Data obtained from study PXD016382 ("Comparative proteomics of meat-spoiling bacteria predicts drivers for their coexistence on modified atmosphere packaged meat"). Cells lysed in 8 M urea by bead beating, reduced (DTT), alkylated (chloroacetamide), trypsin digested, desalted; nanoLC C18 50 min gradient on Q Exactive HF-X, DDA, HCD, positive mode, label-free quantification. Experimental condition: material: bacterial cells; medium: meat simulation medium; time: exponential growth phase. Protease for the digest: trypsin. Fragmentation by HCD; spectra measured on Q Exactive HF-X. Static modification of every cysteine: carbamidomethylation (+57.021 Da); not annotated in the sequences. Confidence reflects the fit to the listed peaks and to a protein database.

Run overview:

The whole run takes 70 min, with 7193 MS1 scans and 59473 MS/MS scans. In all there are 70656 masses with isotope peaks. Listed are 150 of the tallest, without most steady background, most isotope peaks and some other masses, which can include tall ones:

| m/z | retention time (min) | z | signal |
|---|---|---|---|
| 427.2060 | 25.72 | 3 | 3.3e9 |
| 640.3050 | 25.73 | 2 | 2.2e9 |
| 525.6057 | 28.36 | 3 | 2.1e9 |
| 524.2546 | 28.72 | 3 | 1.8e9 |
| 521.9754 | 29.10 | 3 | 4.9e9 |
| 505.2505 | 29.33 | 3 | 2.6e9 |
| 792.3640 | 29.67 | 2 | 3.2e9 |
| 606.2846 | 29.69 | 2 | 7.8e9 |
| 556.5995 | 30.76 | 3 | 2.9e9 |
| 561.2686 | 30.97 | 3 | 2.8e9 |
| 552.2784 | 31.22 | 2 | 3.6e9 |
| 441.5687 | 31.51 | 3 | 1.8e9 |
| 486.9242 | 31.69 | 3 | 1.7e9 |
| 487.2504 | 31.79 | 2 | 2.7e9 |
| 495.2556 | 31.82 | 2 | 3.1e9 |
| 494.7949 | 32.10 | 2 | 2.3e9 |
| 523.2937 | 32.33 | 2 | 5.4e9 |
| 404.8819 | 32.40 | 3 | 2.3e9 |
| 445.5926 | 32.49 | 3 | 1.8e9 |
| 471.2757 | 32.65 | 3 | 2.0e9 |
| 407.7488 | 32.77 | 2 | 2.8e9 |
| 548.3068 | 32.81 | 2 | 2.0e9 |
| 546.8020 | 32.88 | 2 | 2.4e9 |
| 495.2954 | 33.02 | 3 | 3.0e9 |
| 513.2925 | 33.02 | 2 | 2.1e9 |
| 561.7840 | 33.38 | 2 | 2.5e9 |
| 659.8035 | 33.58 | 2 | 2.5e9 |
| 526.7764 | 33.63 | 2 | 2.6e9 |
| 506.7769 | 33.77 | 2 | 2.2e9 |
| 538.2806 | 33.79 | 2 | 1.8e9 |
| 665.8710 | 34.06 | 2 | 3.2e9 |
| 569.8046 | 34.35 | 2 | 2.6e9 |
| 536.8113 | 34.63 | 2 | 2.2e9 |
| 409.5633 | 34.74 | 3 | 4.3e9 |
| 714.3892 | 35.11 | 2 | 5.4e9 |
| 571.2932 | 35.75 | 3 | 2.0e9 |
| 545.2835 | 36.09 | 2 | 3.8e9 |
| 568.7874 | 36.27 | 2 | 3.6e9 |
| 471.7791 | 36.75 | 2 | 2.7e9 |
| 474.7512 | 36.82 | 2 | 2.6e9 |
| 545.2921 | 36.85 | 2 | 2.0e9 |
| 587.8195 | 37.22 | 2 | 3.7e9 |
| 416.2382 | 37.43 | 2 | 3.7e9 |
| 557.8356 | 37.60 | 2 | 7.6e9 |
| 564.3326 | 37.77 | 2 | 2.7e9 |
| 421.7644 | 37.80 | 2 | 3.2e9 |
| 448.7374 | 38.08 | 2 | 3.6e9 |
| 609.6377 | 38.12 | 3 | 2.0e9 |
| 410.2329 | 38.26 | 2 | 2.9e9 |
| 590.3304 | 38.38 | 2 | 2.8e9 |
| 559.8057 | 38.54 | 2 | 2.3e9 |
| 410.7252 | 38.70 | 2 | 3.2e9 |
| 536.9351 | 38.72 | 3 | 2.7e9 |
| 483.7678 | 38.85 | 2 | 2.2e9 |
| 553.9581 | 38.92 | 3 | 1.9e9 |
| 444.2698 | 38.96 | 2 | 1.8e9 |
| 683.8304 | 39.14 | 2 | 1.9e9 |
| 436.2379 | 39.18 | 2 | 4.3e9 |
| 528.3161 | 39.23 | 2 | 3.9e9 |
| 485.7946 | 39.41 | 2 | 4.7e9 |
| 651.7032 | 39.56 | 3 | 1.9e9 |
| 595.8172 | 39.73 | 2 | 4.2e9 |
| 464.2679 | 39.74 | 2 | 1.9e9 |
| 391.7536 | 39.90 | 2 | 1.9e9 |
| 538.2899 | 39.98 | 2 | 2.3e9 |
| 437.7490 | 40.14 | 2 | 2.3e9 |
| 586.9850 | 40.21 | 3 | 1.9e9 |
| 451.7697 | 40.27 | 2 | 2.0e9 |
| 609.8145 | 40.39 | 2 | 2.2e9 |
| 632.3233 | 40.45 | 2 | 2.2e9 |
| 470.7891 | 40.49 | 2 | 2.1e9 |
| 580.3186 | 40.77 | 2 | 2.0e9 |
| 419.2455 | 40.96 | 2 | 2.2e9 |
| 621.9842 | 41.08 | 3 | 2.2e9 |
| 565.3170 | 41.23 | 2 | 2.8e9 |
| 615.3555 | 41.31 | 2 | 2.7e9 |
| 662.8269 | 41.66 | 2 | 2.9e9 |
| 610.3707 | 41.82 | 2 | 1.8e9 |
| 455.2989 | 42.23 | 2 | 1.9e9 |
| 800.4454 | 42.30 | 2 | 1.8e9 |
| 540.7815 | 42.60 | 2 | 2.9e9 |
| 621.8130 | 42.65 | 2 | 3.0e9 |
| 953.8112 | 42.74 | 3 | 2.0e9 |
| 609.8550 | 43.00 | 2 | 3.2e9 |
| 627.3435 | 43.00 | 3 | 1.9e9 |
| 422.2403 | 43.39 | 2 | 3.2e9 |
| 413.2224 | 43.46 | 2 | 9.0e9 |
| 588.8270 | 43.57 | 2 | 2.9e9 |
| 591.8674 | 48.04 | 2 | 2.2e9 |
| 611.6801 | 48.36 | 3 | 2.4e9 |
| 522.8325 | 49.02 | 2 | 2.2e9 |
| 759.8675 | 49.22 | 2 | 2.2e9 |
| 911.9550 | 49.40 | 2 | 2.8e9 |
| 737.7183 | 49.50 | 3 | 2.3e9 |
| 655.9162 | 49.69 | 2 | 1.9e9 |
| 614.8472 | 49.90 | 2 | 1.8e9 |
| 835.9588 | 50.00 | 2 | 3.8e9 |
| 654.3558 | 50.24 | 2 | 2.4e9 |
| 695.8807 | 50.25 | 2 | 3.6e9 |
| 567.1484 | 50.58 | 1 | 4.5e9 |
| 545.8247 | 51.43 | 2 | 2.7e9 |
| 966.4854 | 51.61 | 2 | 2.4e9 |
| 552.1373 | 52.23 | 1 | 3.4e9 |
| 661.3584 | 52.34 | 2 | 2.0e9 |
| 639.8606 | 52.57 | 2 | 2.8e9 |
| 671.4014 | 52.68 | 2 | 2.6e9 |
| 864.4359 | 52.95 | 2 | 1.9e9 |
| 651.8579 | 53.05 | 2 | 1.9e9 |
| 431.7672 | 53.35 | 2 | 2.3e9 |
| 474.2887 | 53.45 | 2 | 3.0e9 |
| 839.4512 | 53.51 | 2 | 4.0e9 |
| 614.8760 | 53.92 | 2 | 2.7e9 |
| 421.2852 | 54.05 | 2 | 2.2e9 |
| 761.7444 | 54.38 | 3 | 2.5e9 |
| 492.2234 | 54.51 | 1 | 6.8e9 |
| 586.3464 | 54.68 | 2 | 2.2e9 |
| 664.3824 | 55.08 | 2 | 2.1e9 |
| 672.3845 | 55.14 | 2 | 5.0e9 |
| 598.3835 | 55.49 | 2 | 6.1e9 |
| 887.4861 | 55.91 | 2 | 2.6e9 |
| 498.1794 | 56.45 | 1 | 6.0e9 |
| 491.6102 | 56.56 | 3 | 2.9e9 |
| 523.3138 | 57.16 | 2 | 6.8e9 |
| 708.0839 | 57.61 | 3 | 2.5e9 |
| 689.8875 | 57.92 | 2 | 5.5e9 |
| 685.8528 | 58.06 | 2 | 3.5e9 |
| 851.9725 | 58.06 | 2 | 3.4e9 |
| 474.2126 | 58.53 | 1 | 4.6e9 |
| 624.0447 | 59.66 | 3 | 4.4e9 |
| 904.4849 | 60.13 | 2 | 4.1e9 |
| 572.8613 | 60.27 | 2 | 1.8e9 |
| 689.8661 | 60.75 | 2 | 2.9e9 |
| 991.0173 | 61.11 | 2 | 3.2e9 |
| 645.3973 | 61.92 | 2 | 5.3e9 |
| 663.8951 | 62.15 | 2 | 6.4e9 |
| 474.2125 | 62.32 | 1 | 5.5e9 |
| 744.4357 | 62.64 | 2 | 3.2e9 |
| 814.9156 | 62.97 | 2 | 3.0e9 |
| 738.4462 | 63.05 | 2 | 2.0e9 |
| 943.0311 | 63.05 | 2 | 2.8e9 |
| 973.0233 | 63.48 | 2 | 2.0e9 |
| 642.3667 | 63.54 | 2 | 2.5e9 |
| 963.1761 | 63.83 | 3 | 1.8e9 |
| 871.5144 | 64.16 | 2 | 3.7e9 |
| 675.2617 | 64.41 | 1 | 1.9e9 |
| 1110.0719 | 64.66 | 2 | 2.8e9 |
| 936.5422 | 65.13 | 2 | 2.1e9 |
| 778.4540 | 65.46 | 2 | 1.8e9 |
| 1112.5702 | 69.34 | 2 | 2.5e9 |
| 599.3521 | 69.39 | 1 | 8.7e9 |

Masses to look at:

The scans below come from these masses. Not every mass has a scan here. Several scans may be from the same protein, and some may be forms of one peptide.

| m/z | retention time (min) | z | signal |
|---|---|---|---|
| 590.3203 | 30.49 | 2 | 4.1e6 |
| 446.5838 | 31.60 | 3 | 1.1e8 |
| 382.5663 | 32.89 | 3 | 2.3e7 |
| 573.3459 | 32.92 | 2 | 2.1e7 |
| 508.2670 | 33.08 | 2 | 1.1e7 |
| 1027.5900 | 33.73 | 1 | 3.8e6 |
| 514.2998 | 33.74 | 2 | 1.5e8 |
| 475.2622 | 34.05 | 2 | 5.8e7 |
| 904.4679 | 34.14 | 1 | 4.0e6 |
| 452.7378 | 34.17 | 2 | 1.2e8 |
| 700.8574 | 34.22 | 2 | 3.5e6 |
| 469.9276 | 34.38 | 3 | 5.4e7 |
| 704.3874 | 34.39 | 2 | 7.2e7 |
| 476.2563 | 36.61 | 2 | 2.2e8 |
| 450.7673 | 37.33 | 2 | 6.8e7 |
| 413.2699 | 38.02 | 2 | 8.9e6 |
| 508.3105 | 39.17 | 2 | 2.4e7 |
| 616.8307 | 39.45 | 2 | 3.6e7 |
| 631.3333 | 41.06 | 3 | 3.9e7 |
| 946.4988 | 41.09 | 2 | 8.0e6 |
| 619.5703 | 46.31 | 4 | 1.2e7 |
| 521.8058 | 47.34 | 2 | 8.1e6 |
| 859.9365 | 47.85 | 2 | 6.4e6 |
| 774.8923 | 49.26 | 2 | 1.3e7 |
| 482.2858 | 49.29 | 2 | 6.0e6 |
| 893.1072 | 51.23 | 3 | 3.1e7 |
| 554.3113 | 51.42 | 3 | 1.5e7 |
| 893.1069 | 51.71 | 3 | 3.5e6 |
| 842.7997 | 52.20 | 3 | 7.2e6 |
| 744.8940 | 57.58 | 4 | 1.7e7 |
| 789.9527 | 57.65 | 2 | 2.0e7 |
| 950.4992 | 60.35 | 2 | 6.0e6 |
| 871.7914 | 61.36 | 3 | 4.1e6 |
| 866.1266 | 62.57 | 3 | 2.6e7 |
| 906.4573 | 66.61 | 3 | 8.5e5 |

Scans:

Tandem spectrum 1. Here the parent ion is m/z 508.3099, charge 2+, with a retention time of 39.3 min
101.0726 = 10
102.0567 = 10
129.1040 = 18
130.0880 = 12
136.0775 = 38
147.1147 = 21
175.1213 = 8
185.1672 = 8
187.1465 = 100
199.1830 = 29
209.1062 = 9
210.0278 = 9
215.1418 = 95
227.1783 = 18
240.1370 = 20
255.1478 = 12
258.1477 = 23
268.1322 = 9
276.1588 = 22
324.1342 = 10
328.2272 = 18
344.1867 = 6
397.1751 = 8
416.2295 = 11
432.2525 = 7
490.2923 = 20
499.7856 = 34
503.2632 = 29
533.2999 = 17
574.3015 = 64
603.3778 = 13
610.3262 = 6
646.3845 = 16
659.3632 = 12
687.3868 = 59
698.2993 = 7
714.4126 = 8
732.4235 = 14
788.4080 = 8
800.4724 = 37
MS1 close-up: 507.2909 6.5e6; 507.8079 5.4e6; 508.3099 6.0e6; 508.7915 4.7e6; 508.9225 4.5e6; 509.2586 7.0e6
Annotated peaks:
ion	m/z
y(1)	175.12
a(2)	187.15
internal-LI-28	199.18
b(2)	215.14
internal-LI	227.18
y(2)-17	255.15
b(3)	328.23
y(4)	416.23
y(5)	503.26
y(6)	574.30
y(7)	687.39
y(8)	800.47
Top hit: TLILASGSPR at M+1 (very strong)
Protein: dTTP/UTP pyrophosphatase (CKN69_12430, A0A2R8A1K6)

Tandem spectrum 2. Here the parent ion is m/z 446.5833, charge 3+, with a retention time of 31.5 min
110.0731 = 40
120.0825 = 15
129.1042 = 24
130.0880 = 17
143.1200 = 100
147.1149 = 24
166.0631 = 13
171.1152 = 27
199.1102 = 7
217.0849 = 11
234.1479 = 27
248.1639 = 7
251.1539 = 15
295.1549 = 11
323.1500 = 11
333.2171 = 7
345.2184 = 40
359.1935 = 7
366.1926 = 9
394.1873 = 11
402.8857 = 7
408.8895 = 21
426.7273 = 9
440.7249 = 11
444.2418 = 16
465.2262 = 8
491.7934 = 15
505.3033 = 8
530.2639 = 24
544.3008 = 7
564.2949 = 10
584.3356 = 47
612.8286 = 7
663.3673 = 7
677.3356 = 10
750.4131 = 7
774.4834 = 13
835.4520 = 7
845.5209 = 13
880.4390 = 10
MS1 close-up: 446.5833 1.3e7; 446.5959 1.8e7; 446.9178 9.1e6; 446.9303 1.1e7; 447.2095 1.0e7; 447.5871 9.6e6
Annotated peaks:
ion	m/z
H immonium	110.07
y(1)-18	129.10
y(1)-17	130.09
y(1)	147.11
y(2)	248.16
b(2)	251.15
y(3)	345.22
b(6)^2	359.19
y(10)^3	408.89
b(7)^2	440.72
y(7)^2	444.24
y(9)^2	544.30
y(10)^2	612.83
y(6)	750.41
b(7)	880.44
Top hit: IHTVHEYIPTK (very strong)
Protein: Peptidase M20 dimerisation domain-containing protein (CKN69_12570, A0A2R8A1I9)
Probable second peptide in the scan: AVGGAHAAVVTAVSK/3 at m/z 446.60, with b(2) 171.12, y(2) 234.15, y(3) 333.22, y(5) 505.30, b(7) 564.29, y(8) 774.48, y(9) 845.52

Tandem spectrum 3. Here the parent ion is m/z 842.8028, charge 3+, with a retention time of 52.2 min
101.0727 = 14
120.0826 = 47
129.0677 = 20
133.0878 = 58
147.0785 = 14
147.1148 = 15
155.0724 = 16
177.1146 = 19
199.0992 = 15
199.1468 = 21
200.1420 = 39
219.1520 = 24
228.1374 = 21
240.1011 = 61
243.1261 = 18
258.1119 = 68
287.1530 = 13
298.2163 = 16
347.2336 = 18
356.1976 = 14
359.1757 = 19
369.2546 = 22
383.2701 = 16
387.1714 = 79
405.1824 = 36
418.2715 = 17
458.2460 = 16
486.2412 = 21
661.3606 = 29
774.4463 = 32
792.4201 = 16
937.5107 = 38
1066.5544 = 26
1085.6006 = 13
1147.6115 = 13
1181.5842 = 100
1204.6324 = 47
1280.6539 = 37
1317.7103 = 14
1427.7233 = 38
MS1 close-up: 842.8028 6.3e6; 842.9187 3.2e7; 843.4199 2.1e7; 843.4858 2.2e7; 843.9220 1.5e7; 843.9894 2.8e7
Annotated peaks: none made
Top hit: unassigned

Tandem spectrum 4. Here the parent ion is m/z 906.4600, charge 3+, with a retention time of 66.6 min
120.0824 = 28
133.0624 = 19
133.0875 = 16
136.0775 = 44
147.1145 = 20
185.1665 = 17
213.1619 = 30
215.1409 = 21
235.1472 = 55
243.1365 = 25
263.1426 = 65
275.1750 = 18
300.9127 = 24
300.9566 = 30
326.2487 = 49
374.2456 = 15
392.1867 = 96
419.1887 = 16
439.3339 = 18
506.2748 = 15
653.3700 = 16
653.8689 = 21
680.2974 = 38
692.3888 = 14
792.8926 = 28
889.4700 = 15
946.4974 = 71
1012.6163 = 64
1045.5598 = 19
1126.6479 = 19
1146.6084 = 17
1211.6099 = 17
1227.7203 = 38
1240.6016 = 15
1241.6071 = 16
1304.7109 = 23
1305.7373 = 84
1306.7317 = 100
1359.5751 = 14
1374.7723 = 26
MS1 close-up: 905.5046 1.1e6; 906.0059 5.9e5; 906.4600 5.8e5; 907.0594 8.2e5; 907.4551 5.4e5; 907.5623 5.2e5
Annotated peaks:
ion	m/z
F immonium	120.08
y(1)	147.11
y(3)	275.18
y(4)	374.25
b(11)^2	680.30
y(9)	889.47
y(10)	946.50
y(11)	1045.56
y(12)	1146.61
b(23)-18^2	1241.61
b(11)	1359.58
Top hit: ESEMVHCPIEFVITVGEESGLVGAK (strong)
Protein: Peptidase M20 dimerisation domain-containing protein (CKN69_12570, A0A2R8A1I9)
Probable second peptide in the scan: VILLFTNPIEVSQIVK/2 at m/z 907.06, with b(2) 213.16, b(3) 326.25, b(4) 439.33, y(9) 1012.62, y(12) 1374.77

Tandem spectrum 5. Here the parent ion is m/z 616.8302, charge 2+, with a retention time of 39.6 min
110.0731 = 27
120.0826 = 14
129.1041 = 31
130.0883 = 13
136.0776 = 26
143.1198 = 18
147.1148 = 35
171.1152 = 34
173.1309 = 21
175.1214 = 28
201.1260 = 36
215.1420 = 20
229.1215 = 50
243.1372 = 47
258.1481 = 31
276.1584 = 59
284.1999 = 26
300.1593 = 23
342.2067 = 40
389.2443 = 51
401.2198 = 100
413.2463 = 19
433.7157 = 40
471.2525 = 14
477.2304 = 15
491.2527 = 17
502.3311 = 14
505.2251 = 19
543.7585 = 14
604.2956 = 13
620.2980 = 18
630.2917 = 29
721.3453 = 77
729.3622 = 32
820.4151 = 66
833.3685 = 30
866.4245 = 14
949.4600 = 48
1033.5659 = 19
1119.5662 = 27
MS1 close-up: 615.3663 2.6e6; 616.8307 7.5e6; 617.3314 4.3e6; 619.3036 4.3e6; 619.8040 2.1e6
Annotated peaks:
ion	m/z
y(1)-18	129.10
y(1)-17	130.09
a(2)	143.12
y(1)	147.11
b(2)	171.12
b(3)	284.20
internal-GLE	300.16
internal-LEV	342.21
b(4)	413.25
y(4)	491.25
y(5)	620.30
y(6)	721.35
y(7)	820.42
y(8)	949.46
y(10)	1119.57
Top hit: LGLEVTEDQTK (very strong)
Protein: Peptidase M20 dimerisation domain-containing protein (CKN69_12570, A0A2R8A1I9)

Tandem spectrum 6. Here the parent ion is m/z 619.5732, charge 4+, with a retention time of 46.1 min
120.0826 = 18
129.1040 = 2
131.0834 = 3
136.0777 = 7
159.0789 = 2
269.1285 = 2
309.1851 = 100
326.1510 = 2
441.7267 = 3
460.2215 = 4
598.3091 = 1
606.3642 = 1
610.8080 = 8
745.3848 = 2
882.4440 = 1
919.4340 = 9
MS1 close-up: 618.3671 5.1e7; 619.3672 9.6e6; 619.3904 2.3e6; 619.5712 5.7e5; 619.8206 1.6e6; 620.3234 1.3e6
Annotated peaks: none made
Top hit: unidentified

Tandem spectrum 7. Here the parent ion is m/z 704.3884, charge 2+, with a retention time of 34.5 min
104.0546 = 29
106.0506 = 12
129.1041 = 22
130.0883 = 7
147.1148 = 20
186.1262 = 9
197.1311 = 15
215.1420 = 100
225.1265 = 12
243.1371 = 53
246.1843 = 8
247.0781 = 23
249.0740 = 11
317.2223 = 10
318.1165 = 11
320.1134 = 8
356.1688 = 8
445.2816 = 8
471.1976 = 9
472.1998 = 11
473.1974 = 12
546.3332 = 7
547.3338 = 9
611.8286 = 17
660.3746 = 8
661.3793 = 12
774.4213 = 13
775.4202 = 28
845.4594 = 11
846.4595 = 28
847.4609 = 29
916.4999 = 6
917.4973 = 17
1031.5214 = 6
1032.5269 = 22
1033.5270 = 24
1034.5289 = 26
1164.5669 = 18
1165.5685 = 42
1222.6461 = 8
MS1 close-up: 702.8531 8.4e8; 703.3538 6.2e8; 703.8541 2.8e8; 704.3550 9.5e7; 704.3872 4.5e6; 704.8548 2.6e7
Annotated peaks:
ion	m/z
y(1)-17	130.09
y(1)	147.11
b(2)	186.13
y(11)^2	611.83
y(11)	1222.65
Top hit: GKPTTNLSIGYEK (weak)
Protein: Peptidase M20 dimerisation domain-containing protein (CKN69_12570, A0A2R8A1I9), if the peptide is right

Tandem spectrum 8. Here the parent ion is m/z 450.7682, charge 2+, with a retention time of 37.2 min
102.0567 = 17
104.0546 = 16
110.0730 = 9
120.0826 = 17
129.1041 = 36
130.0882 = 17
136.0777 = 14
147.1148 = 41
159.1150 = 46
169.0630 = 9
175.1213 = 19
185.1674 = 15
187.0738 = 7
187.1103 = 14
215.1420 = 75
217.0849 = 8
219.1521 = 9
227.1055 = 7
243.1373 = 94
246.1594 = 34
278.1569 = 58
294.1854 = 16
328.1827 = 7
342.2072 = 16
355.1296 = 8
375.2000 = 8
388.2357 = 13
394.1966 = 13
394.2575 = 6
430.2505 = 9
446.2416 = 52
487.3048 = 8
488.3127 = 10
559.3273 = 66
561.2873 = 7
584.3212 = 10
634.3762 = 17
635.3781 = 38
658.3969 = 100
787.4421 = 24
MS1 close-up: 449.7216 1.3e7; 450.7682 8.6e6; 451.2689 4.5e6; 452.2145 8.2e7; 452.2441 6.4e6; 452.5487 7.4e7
Annotated peaks:
ion	m/z
E immonium	102.06
y(1)	175.12
a(2)	215.14
b(2)	243.14
y(2)	246.16
b(3)	342.21
y(3)	375.20
y(4)	446.24
y(5)	559.33
y(6)	658.40
y(7)	787.44
Top hit: LEVIAEAR (very strong)
Protein: Peptidase M20 dimerisation domain-containing protein (CKN69_12570, A0A2R8A1I9)

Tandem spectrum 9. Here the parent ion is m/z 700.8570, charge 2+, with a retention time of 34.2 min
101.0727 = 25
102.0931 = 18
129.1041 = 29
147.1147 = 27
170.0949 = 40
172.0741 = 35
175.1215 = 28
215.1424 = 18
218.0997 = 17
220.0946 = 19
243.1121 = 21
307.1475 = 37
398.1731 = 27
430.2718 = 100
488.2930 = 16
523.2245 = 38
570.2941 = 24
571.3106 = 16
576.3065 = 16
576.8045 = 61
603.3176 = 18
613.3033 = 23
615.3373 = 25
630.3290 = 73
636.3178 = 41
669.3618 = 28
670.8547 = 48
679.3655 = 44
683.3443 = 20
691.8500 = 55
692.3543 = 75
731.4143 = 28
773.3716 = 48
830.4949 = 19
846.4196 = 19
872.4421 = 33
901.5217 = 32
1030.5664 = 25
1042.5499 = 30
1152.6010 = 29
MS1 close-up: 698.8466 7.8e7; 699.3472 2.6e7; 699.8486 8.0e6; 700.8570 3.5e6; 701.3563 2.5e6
Annotated peaks:
ion	m/z
Q immonium	101.07
y(1)-18	129.10
y(1)	147.11
y(2)	307.15
b(4)-18	398.17
y(4)	523.22
y(10)-18^2	576.80
parent-18^2	691.85
parent-18^2 13C	692.35
y(6)	773.37
y(7)	872.44
y(9)	1042.55
y(10)-18	1152.60
Top hit: ETQGLVHISECK (very strong)
Protein: RNA-binding protein (CKN69_05275, A0A2R8A268)

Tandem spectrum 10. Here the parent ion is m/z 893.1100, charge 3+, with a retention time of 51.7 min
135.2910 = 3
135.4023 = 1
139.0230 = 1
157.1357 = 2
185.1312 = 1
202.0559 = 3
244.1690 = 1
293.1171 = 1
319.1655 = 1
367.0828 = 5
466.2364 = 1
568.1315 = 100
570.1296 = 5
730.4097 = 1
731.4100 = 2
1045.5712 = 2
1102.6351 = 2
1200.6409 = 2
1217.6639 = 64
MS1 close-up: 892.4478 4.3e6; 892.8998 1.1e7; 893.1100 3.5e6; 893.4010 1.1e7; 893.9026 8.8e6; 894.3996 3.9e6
Annotated peaks:
ion	m/z
a(2)	157.14
b(2)	185.13
y(3)	319.17
y(4)	466.24
Top hit: AIMNLGIHPNYQTSGGGSDANIFN[+0.9840]GK (very weak)
Protein: Peptidase M20 dimerisation domain-containing protein (CKN69_12570, A0A2R8A1I9), if the peptide is right

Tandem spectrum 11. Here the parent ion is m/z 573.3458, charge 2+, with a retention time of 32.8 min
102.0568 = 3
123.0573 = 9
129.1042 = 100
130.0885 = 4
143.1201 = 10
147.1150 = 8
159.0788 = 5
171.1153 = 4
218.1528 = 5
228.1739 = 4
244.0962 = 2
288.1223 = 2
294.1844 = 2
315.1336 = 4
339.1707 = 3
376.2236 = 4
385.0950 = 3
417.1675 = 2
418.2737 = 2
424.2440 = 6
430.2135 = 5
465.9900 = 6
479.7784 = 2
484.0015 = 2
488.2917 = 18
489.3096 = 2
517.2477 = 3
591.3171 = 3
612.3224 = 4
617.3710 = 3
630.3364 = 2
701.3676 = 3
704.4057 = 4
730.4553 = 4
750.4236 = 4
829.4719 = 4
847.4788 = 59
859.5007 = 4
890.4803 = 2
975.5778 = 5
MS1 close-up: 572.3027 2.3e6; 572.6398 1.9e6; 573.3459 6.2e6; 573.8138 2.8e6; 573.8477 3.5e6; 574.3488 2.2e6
Annotated peaks:
ion	m/z
y(1)-18	129.10
y(1)-17	130.09
a(2)	143.12
y(1)	147.12
b(2)	171.12
y(2)	218.15
internal-VK	228.17
y(4)	418.27
y(8)^2	424.24
internal-PGFQ	430.21
y(9)-17^2	479.78
y(9)^2	488.29
internal-PGFQS	517.25
internal-PGFQSI	630.34
y(7)	750.42
y(8)-18	829.47
y(8)	847.48
y(9)	975.58
Top hit: AVKPGFQSIAK (very strong)
Protein: RNA-binding protein (CKN69_05275, A0A2R8A268)

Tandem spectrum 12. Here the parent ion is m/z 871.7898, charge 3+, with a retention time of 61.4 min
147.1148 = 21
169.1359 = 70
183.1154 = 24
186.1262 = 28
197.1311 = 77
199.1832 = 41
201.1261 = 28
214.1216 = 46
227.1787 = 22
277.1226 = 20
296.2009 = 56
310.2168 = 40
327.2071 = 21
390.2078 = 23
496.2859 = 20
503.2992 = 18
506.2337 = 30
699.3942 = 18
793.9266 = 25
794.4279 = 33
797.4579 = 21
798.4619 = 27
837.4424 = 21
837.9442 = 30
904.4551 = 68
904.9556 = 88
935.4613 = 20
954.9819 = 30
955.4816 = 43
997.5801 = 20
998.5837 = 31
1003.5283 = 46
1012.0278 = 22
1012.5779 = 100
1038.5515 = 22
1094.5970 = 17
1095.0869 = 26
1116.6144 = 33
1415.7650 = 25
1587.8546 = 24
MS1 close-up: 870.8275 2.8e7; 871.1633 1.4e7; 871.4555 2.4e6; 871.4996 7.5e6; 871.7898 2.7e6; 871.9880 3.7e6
Annotated peaks:
ion	m/z
y(1)	147.11
b(2)-18	183.12
b(2)	201.13
b(3)-18	296.20
internal-LFE	390.21
y(4)	506.23
y(16)^2	904.46
y(16)^2 13C	904.96
y(8)	935.46
y(17)^2	954.98
y(17)^2 13C	955.48
Top hit: VTLFELTPAEIDAYIATKEPM[+15.9949]DK at M+2 (strong)
Protein: dTTP/UTP pyrophosphatase (CKN69_12430, A0A2R8A1K6)

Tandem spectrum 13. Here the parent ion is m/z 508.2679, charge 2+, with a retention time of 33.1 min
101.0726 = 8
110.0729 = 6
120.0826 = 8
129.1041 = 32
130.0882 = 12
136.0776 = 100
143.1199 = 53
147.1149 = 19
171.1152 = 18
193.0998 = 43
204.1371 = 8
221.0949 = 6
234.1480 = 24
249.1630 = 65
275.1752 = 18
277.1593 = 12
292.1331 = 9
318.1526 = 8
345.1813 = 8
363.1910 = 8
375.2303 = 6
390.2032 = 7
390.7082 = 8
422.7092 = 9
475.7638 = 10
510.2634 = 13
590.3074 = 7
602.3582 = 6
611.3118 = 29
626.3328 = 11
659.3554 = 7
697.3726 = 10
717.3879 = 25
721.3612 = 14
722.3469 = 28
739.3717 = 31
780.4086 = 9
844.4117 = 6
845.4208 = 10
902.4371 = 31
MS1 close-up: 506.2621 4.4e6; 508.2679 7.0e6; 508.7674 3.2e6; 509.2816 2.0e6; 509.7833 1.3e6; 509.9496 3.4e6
Annotated peaks:
ion	m/z
Q immonium	101.07
F immonium	120.08
y(1)-18	129.10
y(1)-17	130.09
Y immonium	136.08
y(1)	147.11
y(2)	234.15
a(2)	249.16
b(2)	277.16
internal-YQ	292.13
y(3)-18	345.18
y(3)	363.19
y(4)	510.26
y(5)	611.31
y(6)-18	721.36
y(6)-17	722.35
y(6)	739.37
y(7)	902.44
Top hit: IYQTFESK (very strong)
Protein: Methyltransferase (CKN69_13085, A0A4V3IZP1)

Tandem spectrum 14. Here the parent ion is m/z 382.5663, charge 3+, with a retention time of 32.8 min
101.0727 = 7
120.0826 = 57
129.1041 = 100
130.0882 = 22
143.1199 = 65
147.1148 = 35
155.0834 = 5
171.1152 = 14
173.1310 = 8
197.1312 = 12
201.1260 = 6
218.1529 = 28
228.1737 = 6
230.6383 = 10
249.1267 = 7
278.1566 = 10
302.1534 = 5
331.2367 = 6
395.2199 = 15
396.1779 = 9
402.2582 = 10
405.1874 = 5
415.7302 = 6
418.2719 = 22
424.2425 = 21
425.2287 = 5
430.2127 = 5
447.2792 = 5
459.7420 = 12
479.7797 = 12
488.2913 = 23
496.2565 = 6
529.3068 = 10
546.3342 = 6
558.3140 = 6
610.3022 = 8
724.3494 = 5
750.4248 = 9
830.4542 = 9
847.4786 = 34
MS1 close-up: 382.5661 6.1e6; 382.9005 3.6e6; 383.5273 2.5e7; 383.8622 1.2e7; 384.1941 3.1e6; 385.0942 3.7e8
Same neutral mass as scan 11, in a different charge state and at about the same time. Recurring here: that scan's b(2), y(1), y(2), y(4), y(7), y(8), y(8)^2 and y(9)^2.
Annotated peaks:
ion	m/z
Q immonium	101.07
F immonium	120.08
y(1)-18	129.10
y(1)-17	130.09
a(2)	143.12
y(1)	147.11
internal-PG	155.08
b(2)	171.12
y(2)-17	201.13
y(2)	218.15
internal-VK	228.17
internal-PGF	302.15
y(3)	331.24
y(8)-17^2	415.73
y(4)	418.27
y(8)^2	424.24
internal-PGFQ	430.21
y(9)-17^2	479.78
y(9)^2	488.29
y(5)-17	529.31
y(5)	546.33
y(7)	750.42
y(8)-17	830.45
y(8)	847.48
Top hit: AVKPGFQSIAK (very strong)
Protein: RNA-binding protein (CKN69_05275, A0A2R8A268)

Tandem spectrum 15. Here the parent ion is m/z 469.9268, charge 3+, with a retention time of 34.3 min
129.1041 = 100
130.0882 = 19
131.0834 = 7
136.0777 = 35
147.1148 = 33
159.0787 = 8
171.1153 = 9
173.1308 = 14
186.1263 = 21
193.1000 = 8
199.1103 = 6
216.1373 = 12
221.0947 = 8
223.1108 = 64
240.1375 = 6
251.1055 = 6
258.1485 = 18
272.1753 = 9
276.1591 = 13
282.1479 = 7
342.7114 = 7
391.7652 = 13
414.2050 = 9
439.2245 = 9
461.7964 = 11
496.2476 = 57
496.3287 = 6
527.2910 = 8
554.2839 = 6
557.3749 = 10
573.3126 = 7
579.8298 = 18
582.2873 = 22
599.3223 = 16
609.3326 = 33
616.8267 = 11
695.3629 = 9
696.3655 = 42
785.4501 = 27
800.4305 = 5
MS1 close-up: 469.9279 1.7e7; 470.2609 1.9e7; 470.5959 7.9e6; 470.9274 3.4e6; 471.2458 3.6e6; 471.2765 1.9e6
Annotated peaks:
ion	m/z
y(1)-18	129.10
y(1)-17	130.09
Y immonium	136.08
y(1)	147.11
internal-IG	171.12
b(2)	186.13
internal-GY-28	193.10
internal-PT	199.11
internal-GY	221.09
y(2)-18	258.15
y(2)	276.16
internal-PTTN	414.21
y(3)	439.22
y(4)	496.25
internal-PTTNL	527.29
b(6)	599.32
y(5)	609.33
y(6)	696.37
Top hit: GKPTTNLSIGYEK (strong); else GKEVANLSIGYEK (very weak)
Different peptides fit this precursor.
Protein: Peptidase M20 dimerisation domain-containing protein (CKN69_12570, A0A2R8A1I9)

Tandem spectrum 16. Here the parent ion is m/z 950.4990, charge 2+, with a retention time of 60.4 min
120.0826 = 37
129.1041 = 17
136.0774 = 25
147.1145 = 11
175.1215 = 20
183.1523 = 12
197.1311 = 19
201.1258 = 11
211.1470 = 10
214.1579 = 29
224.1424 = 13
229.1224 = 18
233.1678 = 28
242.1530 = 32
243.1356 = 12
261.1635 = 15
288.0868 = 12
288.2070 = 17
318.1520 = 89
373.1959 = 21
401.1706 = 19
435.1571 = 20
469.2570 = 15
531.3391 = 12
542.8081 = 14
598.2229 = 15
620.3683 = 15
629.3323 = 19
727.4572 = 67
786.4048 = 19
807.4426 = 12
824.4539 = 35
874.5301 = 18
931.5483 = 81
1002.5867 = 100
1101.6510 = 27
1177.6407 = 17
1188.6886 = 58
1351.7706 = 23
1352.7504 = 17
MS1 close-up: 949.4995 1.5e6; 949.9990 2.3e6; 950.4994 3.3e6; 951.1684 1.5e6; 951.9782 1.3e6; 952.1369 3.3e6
Annotated peaks:
ion	m/z
F immonium	120.08
Y immonium	136.08
y(1)	175.12
internal-PV	197.13
a(2)	201.13
b(2)	229.12
internal-DGD	288.09
b(4)	401.17
internal-DGDF	435.16
y(7)	727.46
y(8)	874.53
y(9)	931.55
y(10)	1002.59
y(11)	1101.65
y(12)	1188.69
Top hit: IDGDFYSVAGFPVSVVAR at M+1 (very strong)
Protein: dTTP/UTP pyrophosphatase (CKN69_12430, A0A2R8A1K6)

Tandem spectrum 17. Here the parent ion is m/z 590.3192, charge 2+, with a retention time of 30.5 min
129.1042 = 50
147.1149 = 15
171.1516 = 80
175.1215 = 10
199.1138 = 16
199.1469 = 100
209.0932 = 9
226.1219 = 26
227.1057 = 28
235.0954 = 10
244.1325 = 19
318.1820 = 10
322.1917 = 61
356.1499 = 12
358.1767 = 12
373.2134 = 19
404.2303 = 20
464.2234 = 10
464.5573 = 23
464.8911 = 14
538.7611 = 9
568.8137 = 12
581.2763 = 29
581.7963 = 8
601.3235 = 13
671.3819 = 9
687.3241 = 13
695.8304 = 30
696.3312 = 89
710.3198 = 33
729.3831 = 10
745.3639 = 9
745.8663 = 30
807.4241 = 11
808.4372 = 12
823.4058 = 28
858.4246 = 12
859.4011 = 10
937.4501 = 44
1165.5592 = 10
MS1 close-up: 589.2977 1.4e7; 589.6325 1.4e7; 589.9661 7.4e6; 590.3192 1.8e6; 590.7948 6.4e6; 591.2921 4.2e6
Annotated peaks:
ion	m/z
y(1)-18	129.10
y(1)	147.11
y(3)	373.21
y(7)	671.38
b(9)	807.42
y(8)	808.44
Top hit: [+43.0058]-GVTAHAGVAPEK (very weak)
Protein: Peptidase M20 dimerisation domain-containing protein (CKN69_12570, A0A2R8A1I9), if the peptide is right

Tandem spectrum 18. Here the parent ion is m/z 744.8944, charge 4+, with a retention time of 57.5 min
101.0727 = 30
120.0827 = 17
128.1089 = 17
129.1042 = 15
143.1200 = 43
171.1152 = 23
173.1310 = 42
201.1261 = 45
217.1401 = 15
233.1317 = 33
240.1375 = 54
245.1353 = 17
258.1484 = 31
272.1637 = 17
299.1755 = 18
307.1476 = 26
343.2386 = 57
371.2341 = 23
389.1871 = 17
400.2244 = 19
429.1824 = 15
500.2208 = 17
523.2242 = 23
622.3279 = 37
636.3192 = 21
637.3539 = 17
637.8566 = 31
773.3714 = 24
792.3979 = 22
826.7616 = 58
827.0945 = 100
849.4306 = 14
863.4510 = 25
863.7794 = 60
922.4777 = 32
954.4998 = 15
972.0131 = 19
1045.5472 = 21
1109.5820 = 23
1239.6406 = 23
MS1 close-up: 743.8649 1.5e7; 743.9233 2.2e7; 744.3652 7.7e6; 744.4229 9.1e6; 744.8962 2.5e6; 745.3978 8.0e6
Relative to scan 9, the neutral mass is about 1575.85 Da heavier. The peaks in common include that scan's y(2), y(4) and y(6).
Annotated peaks:
ion	m/z
Q immonium	101.07
F immonium	120.08
y(1)-18	129.10
internal-GI-28	143.12
internal-GI	171.12
a(2)	173.13
b(2)	201.13
b(3)-18	240.14
b(3)	258.15
internal-TGI	272.16
internal-GIQ	299.18
y(2)	307.15
a(4)	343.24
b(4)	371.23
internal-QPY	389.19
internal-TGIQ	400.22
y(4)	523.22
y(6)	773.37
y(22)^3	826.76
y(22)^3 13C	827.09
y(16)^2	922.48
y(17)^2	972.01
y(18)^2	1045.55
y(20)^2	1109.58
y(22)^2	1239.64
Top hit: VTGIQPYGAFVSLDKETQGLVHISECK (strong)
Protein: RNA-binding protein (CKN69_05275, A0A2R8A268)

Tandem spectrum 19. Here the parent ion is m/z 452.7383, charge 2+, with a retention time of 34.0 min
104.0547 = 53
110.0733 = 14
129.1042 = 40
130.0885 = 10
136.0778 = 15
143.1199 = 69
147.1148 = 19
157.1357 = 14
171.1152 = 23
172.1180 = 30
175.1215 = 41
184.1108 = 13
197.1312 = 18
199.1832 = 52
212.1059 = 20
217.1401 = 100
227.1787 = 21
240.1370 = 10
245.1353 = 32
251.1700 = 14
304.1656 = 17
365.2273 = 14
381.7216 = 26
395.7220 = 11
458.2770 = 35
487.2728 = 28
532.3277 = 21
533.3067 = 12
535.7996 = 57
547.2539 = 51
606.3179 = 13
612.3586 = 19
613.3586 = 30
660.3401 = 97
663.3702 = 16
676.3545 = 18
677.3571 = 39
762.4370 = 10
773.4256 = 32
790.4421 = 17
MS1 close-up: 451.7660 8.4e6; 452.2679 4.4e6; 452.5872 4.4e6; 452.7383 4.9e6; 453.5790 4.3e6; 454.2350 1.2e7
Annotated peaks:
ion	m/z
M immonium	104.05
y(1)	175.12
a(2)	217.14
b(2)	245.14
y(2)	304.17
y(4)	547.25
y(5)	660.34
y(6)	773.43
Top hit: MLINEER (very strong)
Protein: Peptidase M20 dimerisation domain-containing protein (CKN69_12570, A0A2R8A1I9)

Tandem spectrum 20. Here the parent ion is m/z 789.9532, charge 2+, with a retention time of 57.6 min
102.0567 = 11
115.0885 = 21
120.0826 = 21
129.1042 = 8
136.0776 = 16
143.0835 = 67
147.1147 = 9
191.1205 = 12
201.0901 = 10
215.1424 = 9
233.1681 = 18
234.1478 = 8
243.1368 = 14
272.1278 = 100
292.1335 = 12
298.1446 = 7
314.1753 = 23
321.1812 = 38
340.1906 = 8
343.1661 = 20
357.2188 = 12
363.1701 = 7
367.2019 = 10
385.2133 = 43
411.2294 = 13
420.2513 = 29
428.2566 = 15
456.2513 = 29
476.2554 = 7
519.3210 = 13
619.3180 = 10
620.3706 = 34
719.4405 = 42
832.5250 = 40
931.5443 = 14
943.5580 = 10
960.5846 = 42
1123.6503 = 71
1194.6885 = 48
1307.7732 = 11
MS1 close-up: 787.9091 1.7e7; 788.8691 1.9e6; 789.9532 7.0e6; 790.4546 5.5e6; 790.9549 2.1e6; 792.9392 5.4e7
Annotated peaks:
ion	m/z
E immonium	102.06
a(2)	115.09
y(1)-18	129.10
Y immonium	136.08
b(2)	143.08
y(1)	147.11
internal-AE	201.09
internal-EL-28	215.14
y(2)	234.15
internal-EL	243.14
b(3)	272.13
internal-YQ	292.13
internal-AEL	314.18
y(3)	321.18
a(4)	357.22
internal-AYQ	363.17
b(4)-18	367.20
b(4)	385.21
y(4)	420.25
a(5)	428.26
b(5)	456.25
internal-LAYQ	476.26
y(5)	519.32
b(6)	619.32
y(6)	620.37
y(7)	719.44
y(8)	832.53
y(9)-17	943.56
y(9)	960.58
y(10)	1123.65
y(11)	1194.69
y(12)	1307.77
Top hit: AAELAYQIVTVVSSK (very strong)
Protein: Peptidase M20 dimerisation domain-containing protein (CKN69_12570, A0A2R8A1I9)

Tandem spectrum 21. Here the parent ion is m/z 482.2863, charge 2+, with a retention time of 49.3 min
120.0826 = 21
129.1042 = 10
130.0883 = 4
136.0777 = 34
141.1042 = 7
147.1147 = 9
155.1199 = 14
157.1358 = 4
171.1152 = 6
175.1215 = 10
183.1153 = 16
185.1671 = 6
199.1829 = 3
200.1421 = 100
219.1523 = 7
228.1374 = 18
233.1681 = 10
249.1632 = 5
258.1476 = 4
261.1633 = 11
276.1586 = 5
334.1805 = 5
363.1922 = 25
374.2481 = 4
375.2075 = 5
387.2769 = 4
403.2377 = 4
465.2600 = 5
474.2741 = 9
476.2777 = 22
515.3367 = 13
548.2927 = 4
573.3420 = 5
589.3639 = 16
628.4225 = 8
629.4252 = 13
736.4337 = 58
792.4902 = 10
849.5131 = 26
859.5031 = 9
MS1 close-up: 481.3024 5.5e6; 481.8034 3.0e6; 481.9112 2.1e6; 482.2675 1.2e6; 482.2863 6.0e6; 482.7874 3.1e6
Annotated peaks:
ion	m/z
F immonium	120.08
y(1)-18	129.10
y(1)-17	130.09
y(1)	147.11
a(2)	200.14
b(2)	228.14
internal-IF-28	233.17
y(2)-18	258.15
internal-IF	261.16
y(2)	276.16
y(3)	363.19
internal-IFI	374.25
b(3)	375.21
y(4)	476.28
y(5)	589.36
y(6)	736.43
y(7)	849.51
Top hit: NIFIISEK (very strong)
Protein: YitT family protein (CKN69_11390, A0A2R8A130)
Probable second peptide in the scan: LGYLQIVR/2 at m/z 481.30, with b(2) 171.12, y(1) 175.12, b(3) 334.18, y(3) 387.28, y(4) 515.34, y(5) 628.42

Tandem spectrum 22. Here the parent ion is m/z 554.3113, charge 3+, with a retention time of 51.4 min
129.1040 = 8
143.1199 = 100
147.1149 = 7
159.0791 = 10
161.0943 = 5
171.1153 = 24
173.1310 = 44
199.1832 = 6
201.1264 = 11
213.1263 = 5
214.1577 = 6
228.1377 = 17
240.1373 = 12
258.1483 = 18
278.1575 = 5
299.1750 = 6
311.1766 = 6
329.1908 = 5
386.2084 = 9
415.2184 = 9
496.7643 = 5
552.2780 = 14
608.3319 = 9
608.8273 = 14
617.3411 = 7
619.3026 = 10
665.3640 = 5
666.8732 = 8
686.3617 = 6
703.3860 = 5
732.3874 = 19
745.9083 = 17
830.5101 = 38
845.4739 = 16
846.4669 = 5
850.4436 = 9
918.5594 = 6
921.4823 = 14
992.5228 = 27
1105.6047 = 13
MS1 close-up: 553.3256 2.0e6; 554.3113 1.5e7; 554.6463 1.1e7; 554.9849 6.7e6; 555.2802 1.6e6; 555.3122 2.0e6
Annotated peaks:
ion	m/z
y(1)-18	129.10
a(2)	143.12
y(1)	147.11
internal-SA	159.08
b(2)	171.12
internal-IS-28	173.13
internal-IS	201.13
internal-VQ	228.14
b(3)-18	240.14
b(3)	258.15
y(2)	278.16
internal-AVQ	299.18
b(4)-18	311.18
internal-SAVQ	386.21
y(3)	415.22
y(9)^2	496.76
y(4)	552.28
y(11)-17^2	608.83
y(11)^2	617.34
y(5)	665.36
y(12)^2	666.87
y(14)^2	745.91
y(7)	850.44
y(8)	921.48
y(9)	992.52
y(10)	1105.60
Top hit: GISAVQIAANAIHHMK (very strong)
Protein: Peptidase M20 dimerisation domain-containing protein (CKN69_12570, A0A2R8A1I9)

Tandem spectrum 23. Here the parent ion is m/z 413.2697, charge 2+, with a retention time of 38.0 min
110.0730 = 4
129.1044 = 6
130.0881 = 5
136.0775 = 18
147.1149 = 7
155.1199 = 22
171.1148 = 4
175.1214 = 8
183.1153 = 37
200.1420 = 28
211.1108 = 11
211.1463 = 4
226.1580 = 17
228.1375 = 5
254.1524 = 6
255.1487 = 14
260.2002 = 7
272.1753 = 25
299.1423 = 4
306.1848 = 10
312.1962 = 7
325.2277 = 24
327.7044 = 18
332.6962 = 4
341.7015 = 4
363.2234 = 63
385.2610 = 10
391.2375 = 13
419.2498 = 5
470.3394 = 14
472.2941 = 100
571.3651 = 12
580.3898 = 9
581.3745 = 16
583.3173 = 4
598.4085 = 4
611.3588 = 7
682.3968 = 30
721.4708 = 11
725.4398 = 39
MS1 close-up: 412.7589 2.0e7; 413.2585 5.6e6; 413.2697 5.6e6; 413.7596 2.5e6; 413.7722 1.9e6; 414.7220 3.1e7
Annotated peaks:
ion	m/z
y(1)-17	130.09
y(1)	147.11
a(2)	200.14
b(2)-17	211.11
b(2)	228.14
y(2)	260.20
y(4)	470.34
y(5)-17	581.37
Top hit: NIQPIIK (very weak); else NLQPLLK (very weak); else NLQPILK (very weak)
Leucine and isoleucine cannot be told apart here.
Protein: Peptidase M20 dimerisation domain-containing protein (CKN69_12570, A0A2R8A1I9)

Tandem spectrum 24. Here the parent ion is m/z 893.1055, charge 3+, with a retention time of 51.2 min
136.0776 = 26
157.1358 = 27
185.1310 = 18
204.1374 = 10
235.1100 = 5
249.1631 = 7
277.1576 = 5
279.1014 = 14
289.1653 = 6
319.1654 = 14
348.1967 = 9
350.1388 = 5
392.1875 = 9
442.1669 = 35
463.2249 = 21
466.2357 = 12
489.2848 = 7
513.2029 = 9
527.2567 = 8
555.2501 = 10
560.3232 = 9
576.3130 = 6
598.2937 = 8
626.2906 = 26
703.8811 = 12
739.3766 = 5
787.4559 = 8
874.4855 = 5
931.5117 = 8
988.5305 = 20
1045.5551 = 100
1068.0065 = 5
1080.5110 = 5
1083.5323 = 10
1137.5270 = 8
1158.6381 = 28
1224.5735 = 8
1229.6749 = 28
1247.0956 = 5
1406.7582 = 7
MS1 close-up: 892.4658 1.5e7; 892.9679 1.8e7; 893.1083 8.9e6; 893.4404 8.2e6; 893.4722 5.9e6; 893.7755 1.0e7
Annotated peaks:
ion	m/z
Y immonium	136.08
a(2)	157.14
b(2)	185.13
y(2)	204.14
y(3)	319.17
y(4)	466.24
y(21)^2	1068.01
y(11)	1080.51
y(12)	1137.53
y(13)	1224.57
y(24)^2	1247.10
Top hit: AIMNLGIHPNYQTSGGGSDANIFN[+0.9840]GK (strong)
Protein: Peptidase M20 dimerisation domain-containing protein (CKN69_12570, A0A2R8A1I9)

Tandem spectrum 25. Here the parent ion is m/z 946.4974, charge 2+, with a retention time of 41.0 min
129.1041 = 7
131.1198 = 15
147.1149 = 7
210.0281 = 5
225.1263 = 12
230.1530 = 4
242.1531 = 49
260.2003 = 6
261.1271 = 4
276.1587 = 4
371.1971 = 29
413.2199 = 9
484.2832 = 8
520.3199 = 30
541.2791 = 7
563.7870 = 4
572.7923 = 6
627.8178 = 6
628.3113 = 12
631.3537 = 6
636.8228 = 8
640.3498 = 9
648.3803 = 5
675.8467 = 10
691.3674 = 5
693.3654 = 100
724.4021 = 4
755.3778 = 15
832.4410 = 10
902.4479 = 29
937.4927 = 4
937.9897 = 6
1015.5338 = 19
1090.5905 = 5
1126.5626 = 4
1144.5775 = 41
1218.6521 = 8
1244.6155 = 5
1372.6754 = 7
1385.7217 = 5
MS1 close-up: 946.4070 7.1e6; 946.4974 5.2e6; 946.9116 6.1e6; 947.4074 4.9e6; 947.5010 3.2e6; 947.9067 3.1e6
Annotated peaks:
ion	m/z
y(1)-18	129.10
y(1)	147.11
y(2)	260.20
y(4)	520.32
y(5)-17	631.35
y(5)	648.38
y(12)^2	724.40
y(14)^2	832.44
parent-18^2	937.49
parent-17^2	937.99
y(9)	1090.59
y(10)	1218.65
b(11)	1244.62
b(12)	1372.68
Top hit: IDSETKQEEAIQPYLK (very strong)
Protein: Peptidase M20 dimerisation domain-containing protein (CKN69_12570, A0A2R8A1I9)

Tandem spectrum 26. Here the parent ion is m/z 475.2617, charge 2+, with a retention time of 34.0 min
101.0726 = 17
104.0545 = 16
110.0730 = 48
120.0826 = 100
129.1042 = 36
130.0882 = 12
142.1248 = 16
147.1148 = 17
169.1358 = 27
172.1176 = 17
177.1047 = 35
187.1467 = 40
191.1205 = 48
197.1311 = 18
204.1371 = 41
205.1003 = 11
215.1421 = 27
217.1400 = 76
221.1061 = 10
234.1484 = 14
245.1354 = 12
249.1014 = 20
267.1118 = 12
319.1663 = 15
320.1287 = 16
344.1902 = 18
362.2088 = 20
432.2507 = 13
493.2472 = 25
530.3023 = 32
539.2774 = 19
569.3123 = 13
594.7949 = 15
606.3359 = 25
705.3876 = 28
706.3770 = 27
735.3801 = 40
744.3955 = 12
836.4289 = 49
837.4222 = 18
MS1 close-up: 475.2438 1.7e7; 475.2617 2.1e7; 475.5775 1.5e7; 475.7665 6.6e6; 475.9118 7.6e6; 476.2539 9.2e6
Annotated peaks:
ion	m/z
Q immonium	101.07
M immonium	104.05
y(1)-18	129.10
y(1)-17	130.09
y(1)	147.11
a(2)	187.15
b(2)-18	197.13
b(2)	215.14
y(2)	234.15
b(3)	344.19
y(3)	362.21
y(4)	493.25
y(5)	606.34
y(6)	735.38
y(7)	836.43
Top hit: ITELMQSK (very strong)
Protein: Methyltransferase (CKN69_13085, A0A4V3IZP1)

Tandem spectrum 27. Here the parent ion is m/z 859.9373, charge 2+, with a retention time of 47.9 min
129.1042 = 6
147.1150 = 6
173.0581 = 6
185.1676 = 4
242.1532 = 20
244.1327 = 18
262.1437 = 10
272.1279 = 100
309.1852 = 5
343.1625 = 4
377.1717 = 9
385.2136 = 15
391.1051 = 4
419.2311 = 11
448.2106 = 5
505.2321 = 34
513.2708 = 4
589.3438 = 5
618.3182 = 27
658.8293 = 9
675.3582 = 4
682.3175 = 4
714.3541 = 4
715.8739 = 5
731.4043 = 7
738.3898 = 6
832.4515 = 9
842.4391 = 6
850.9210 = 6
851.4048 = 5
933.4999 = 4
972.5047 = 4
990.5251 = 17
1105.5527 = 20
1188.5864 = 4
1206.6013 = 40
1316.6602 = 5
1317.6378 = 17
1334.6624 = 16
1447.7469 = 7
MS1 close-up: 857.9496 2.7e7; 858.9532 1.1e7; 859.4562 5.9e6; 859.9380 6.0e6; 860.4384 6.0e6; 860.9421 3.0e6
Annotated peaks:
ion	m/z
y(1)-18	129.10
y(1)	147.12
b(2)	173.06
internal-IQ	242.15
a(3)	244.13
y(2)	262.14
b(3)	272.13
y(3)	377.17
b(4)	385.21
y(4)	448.21
y(5)	505.23
b(5)	513.27
y(6)	618.32
y(13)-18^2	658.83
y(7)	731.40
y(8)	832.45
y(9)	933.50
y(10)-18	972.50
y(10)	990.53
y(11)	1105.55
y(12)-18	1188.59
y(12)	1206.60
y(13)-18	1316.66
y(13)-17	1317.64
y(13)	1334.66
y(14)	1447.75
Top hit: DGVIQTDGTTILGADDK (very strong)
Protein: Peptidase M20 dimerisation domain-containing protein (CKN69_12570, A0A2R8A1I9)

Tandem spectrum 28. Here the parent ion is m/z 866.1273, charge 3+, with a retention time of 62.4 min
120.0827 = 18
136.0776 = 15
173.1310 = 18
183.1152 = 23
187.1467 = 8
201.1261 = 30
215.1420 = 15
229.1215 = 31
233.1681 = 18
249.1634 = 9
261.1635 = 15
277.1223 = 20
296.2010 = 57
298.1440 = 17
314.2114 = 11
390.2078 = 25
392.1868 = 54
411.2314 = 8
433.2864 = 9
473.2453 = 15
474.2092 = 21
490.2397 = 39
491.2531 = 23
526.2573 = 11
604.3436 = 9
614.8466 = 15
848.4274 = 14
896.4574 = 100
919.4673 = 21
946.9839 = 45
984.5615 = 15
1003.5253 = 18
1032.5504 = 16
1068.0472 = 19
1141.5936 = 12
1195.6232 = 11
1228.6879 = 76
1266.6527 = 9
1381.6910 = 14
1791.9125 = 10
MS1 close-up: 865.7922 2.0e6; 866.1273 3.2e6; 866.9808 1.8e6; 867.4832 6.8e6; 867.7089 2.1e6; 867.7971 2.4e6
Annotated peaks:
ion	m/z
F immonium	120.08
Y immonium	136.08
a(2)	173.13
b(2)-18	183.12
internal-TL-28	187.15
b(2)	201.13
internal-TL	215.14
internal-ID	229.12
internal-LF-28	233.17
internal-LF	261.16
internal-FE	277.12
b(3)-18	296.20
internal-PAE	298.14
b(3)	314.21
internal-LFE	390.21
internal-PAEI	411.23
y(4)	490.24
internal-TLFE	491.25
internal-PAEID	526.26
y(7)	848.43
y(16)^2	896.46
y(8)	919.47
y(17)^2	946.98
y(18)^2	1003.53
y(9)	1032.55
y(19)^2	1068.05
y(20)^2	1141.59
y(10)	1195.62
y(11)	1266.65
y(12)	1381.69
y(16)	1791.91
Top hit: VTLFELTPAEIDAYIATKEPMDK at M+1 (very strong)
Protein: dTTP/UTP pyrophosphatase (CKN69_12430, A0A2R8A1K6)

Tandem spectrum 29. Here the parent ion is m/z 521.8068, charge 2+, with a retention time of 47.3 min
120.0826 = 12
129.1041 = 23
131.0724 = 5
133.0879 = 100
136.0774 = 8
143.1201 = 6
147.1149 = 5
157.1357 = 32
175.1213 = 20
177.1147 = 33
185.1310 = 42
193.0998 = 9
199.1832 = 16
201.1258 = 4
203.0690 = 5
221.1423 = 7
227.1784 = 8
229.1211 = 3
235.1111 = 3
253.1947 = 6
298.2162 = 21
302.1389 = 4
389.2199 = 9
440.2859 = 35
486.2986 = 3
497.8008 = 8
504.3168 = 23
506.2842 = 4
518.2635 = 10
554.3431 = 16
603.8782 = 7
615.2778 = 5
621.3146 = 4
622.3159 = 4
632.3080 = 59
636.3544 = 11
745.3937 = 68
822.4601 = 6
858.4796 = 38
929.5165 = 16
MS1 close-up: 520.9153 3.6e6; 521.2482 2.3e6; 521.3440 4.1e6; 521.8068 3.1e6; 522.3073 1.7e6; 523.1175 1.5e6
Annotated peaks:
ion	m/z
a(2)	157.14
y(1)	175.12
b(2)	185.13
internal-IL-28	199.18
internal-EV-28	201.13
internal-IL	227.18
internal-EV	229.12
b(3)	298.22
y(3)	389.22
y(4)	518.26
y(5)-17	615.28
y(5)	632.31
y(6)	745.39
y(7)	858.48
y(8)	929.52
Top hit: LAILNEVDR (very strong)
Protein: YitT family protein (CKN69_11390, A0A2R8A130)

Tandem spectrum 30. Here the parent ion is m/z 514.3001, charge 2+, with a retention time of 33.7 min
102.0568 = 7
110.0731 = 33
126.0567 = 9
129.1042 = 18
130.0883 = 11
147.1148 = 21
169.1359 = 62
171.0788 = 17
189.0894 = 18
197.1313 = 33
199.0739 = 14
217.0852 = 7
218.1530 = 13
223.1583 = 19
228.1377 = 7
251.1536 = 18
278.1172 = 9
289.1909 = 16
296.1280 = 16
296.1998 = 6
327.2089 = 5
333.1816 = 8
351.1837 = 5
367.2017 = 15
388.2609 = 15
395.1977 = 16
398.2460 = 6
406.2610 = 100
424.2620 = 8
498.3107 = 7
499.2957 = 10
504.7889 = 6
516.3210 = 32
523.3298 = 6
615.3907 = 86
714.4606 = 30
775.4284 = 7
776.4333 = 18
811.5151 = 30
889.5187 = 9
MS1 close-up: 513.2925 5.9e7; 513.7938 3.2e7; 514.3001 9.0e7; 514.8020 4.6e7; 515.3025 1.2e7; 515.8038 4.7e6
Annotated peaks:
ion	m/z
a(1)	102.06
y(1)-18	129.10
y(1)-17	130.09
y(1)	147.11
internal-PV-28	169.14
a(2)	189.09
internal-PV	197.13
b(2)-18	199.07
b(2)	217.09
y(2)	218.15
internal-VQ	228.14
y(3)	289.19
b(3)-18	296.13
internal-PVV	296.20
internal-VVQ	327.21
y(4)	388.26
b(4)-18	395.20
internal-VQVA	398.25
y(8)^2	406.26
internal-PVVQ	424.26
y(5)-17	499.30
y(5)	516.32
internal-PVVQV	523.33
y(6)	615.39
y(7)	714.46
y(8)	811.52
Top hit: ESPVVQVAAK (very strong)
Protein: Peptidase M20 dimerisation domain-containing protein (CKN69_12570, A0A2R8A1I9)

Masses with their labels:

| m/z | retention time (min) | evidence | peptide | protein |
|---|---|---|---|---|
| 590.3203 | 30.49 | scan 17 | [+43.0058]-GVTAHAGVAPEK (only a guess) | Peptidase M20 dimerisation domain-containing protein (A0A2R8A1I9), if the peptide is right |
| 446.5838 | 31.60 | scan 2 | IHTVHEYIPTK | Peptidase M20 dimerisation domain-containing protein (A0A2R8A1I9) |
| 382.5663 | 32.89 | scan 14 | AVKPGFQSIAK | RNA-binding protein (A0A2R8A268) |
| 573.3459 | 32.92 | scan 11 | AVKPGFQSIAK | RNA-binding protein (A0A2R8A268) |
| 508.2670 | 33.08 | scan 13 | IYQTFESK | Methyltransferase (A0A4V3IZP1) |
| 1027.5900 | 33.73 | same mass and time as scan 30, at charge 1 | ESPVVQVAAK | Peptidase M20 dimerisation domain-containing protein (A0A2R8A1I9) |
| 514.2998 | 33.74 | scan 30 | ESPVVQVAAK | Peptidase M20 dimerisation domain-containing protein (A0A2R8A1I9) |
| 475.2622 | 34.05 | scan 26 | ITELMQSK | Methyltransferase (A0A4V3IZP1) |
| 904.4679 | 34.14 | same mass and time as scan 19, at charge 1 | MLINEER | Peptidase M20 dimerisation domain-containing protein (A0A2R8A1I9) |
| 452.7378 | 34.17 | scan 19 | MLINEER | Peptidase M20 dimerisation domain-containing protein (A0A2R8A1I9) |
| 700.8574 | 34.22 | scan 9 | ETQGLVHISECK | RNA-binding protein (A0A2R8A268) |
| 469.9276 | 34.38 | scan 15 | GKPTTNLSIGYEK | Peptidase M20 dimerisation domain-containing protein (A0A2R8A1I9) |
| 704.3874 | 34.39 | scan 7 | GKPTTNLSIGYEK (uncertain) | Peptidase M20 dimerisation domain-containing protein (A0A2R8A1I9), if the peptide is right |
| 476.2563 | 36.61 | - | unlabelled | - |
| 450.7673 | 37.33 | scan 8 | LEVIAEAR | Peptidase M20 dimerisation domain-containing protein (A0A2R8A1I9) |
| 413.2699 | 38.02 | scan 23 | NIQPIIK (I or L uncertain) | Peptidase M20 dimerisation domain-containing protein (A0A2R8A1I9) |
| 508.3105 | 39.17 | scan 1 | TLILASGSPR at M+1 | dTTP/UTP pyrophosphatase (A0A2R8A1K6) |
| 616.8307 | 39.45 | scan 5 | LGLEVTEDQTK | Peptidase M20 dimerisation domain-containing protein (A0A2R8A1I9) |
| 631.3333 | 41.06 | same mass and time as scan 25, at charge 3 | IDSETKQEEAIQPYLK | Peptidase M20 dimerisation domain-containing protein (A0A2R8A1I9) |
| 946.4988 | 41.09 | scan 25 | IDSETKQEEAIQPYLK | Peptidase M20 dimerisation domain-containing protein (A0A2R8A1I9) |
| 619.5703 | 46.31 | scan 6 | unlabelled | - |
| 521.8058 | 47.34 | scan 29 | LAILNEVDR | YitT family protein (A0A2R8A130) |
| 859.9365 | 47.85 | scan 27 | DGVIQTDGTTILGADDK | Peptidase M20 dimerisation domain-containing protein (A0A2R8A1I9) |
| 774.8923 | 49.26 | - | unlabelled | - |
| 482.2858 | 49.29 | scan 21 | NIFIISEK | YitT family protein (A0A2R8A130) |
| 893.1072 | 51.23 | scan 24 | AIMNLGIHPNYQTSGGGSDANIFN[+0.9840]GK | Peptidase M20 dimerisation domain-containing protein (A0A2R8A1I9) |
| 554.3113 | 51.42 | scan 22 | GISAVQIAANAIHHMK | Peptidase M20 dimerisation domain-containing protein (A0A2R8A1I9) |
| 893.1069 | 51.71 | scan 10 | AIMNLGIHPNYQTSGGGSDANIFN[+0.9840]GK (only a guess) | Peptidase M20 dimerisation domain-containing protein (A0A2R8A1I9), if the peptide is right |
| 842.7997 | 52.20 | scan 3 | unlabelled | - |
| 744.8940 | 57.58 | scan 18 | VTGIQPYGAFVSLDKETQGLVHISECK | RNA-binding protein (A0A2R8A268) |
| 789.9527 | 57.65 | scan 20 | AAELAYQIVTVVSSK | Peptidase M20 dimerisation domain-containing protein (A0A2R8A1I9) |
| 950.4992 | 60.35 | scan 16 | IDGDFYSVAGFPVSVVAR at M+1 | dTTP/UTP pyrophosphatase (A0A2R8A1K6) |
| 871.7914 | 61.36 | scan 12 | VTLFELTPAEIDAYIATKEPM[+15.9949]DK at M+2 | dTTP/UTP pyrophosphatase (A0A2R8A1K6) |
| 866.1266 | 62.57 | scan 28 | VTLFELTPAEIDAYIATKEPMDK at M+1 | dTTP/UTP pyrophosphatase (A0A2R8A1K6) |
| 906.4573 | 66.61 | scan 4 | ESEMVHCPIEFVITVGEESGLVGAK | Peptidase M20 dimerisation domain-containing protein (A0A2R8A1I9) |

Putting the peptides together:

- Scans 1, 12, 16 and 28: 3 peptides of dTTP/UTP pyrophosphatase (CKN69_12430, A0A2R8A1K6). These scans cover residues 2-11, 122-144 and 161-178 of its 184 residues.
- Scans 2, 4, 5, 8, 15, 19, 20, 22, 23, 24, 25, 27 and 30: 13 peptides of Peptidase M20 dimerisation domain-containing protein (CKN69_12570, A0A2R8A1I9). These scans cover residues 1-7, 18-33, 39-49, 86-109, 124-148, 200-215, 243-250, 295-354 and 359-373 of its 373 residues. Scans 7, 10 and 17 may belong here too.
- Scans 9, 11, 14 and 18: 3 peptides of RNA-binding protein (CKN69_05275, A0A2R8A268). These scans cover residues 13-39 and 97-107 of its 125 residues.
- Scans 13 and 26: 2 peptides of Methyltransferase (CKN69_13085, A0A4V3IZP1). These scans cover residues 162-169 and 172-179 of its 222 residues.
- Scans 21 and 29: 2 peptides of YitT family protein (CKN69_11390, A0A2R8A130). These scans cover residues 204-211 and 217-225 of its 289 residues.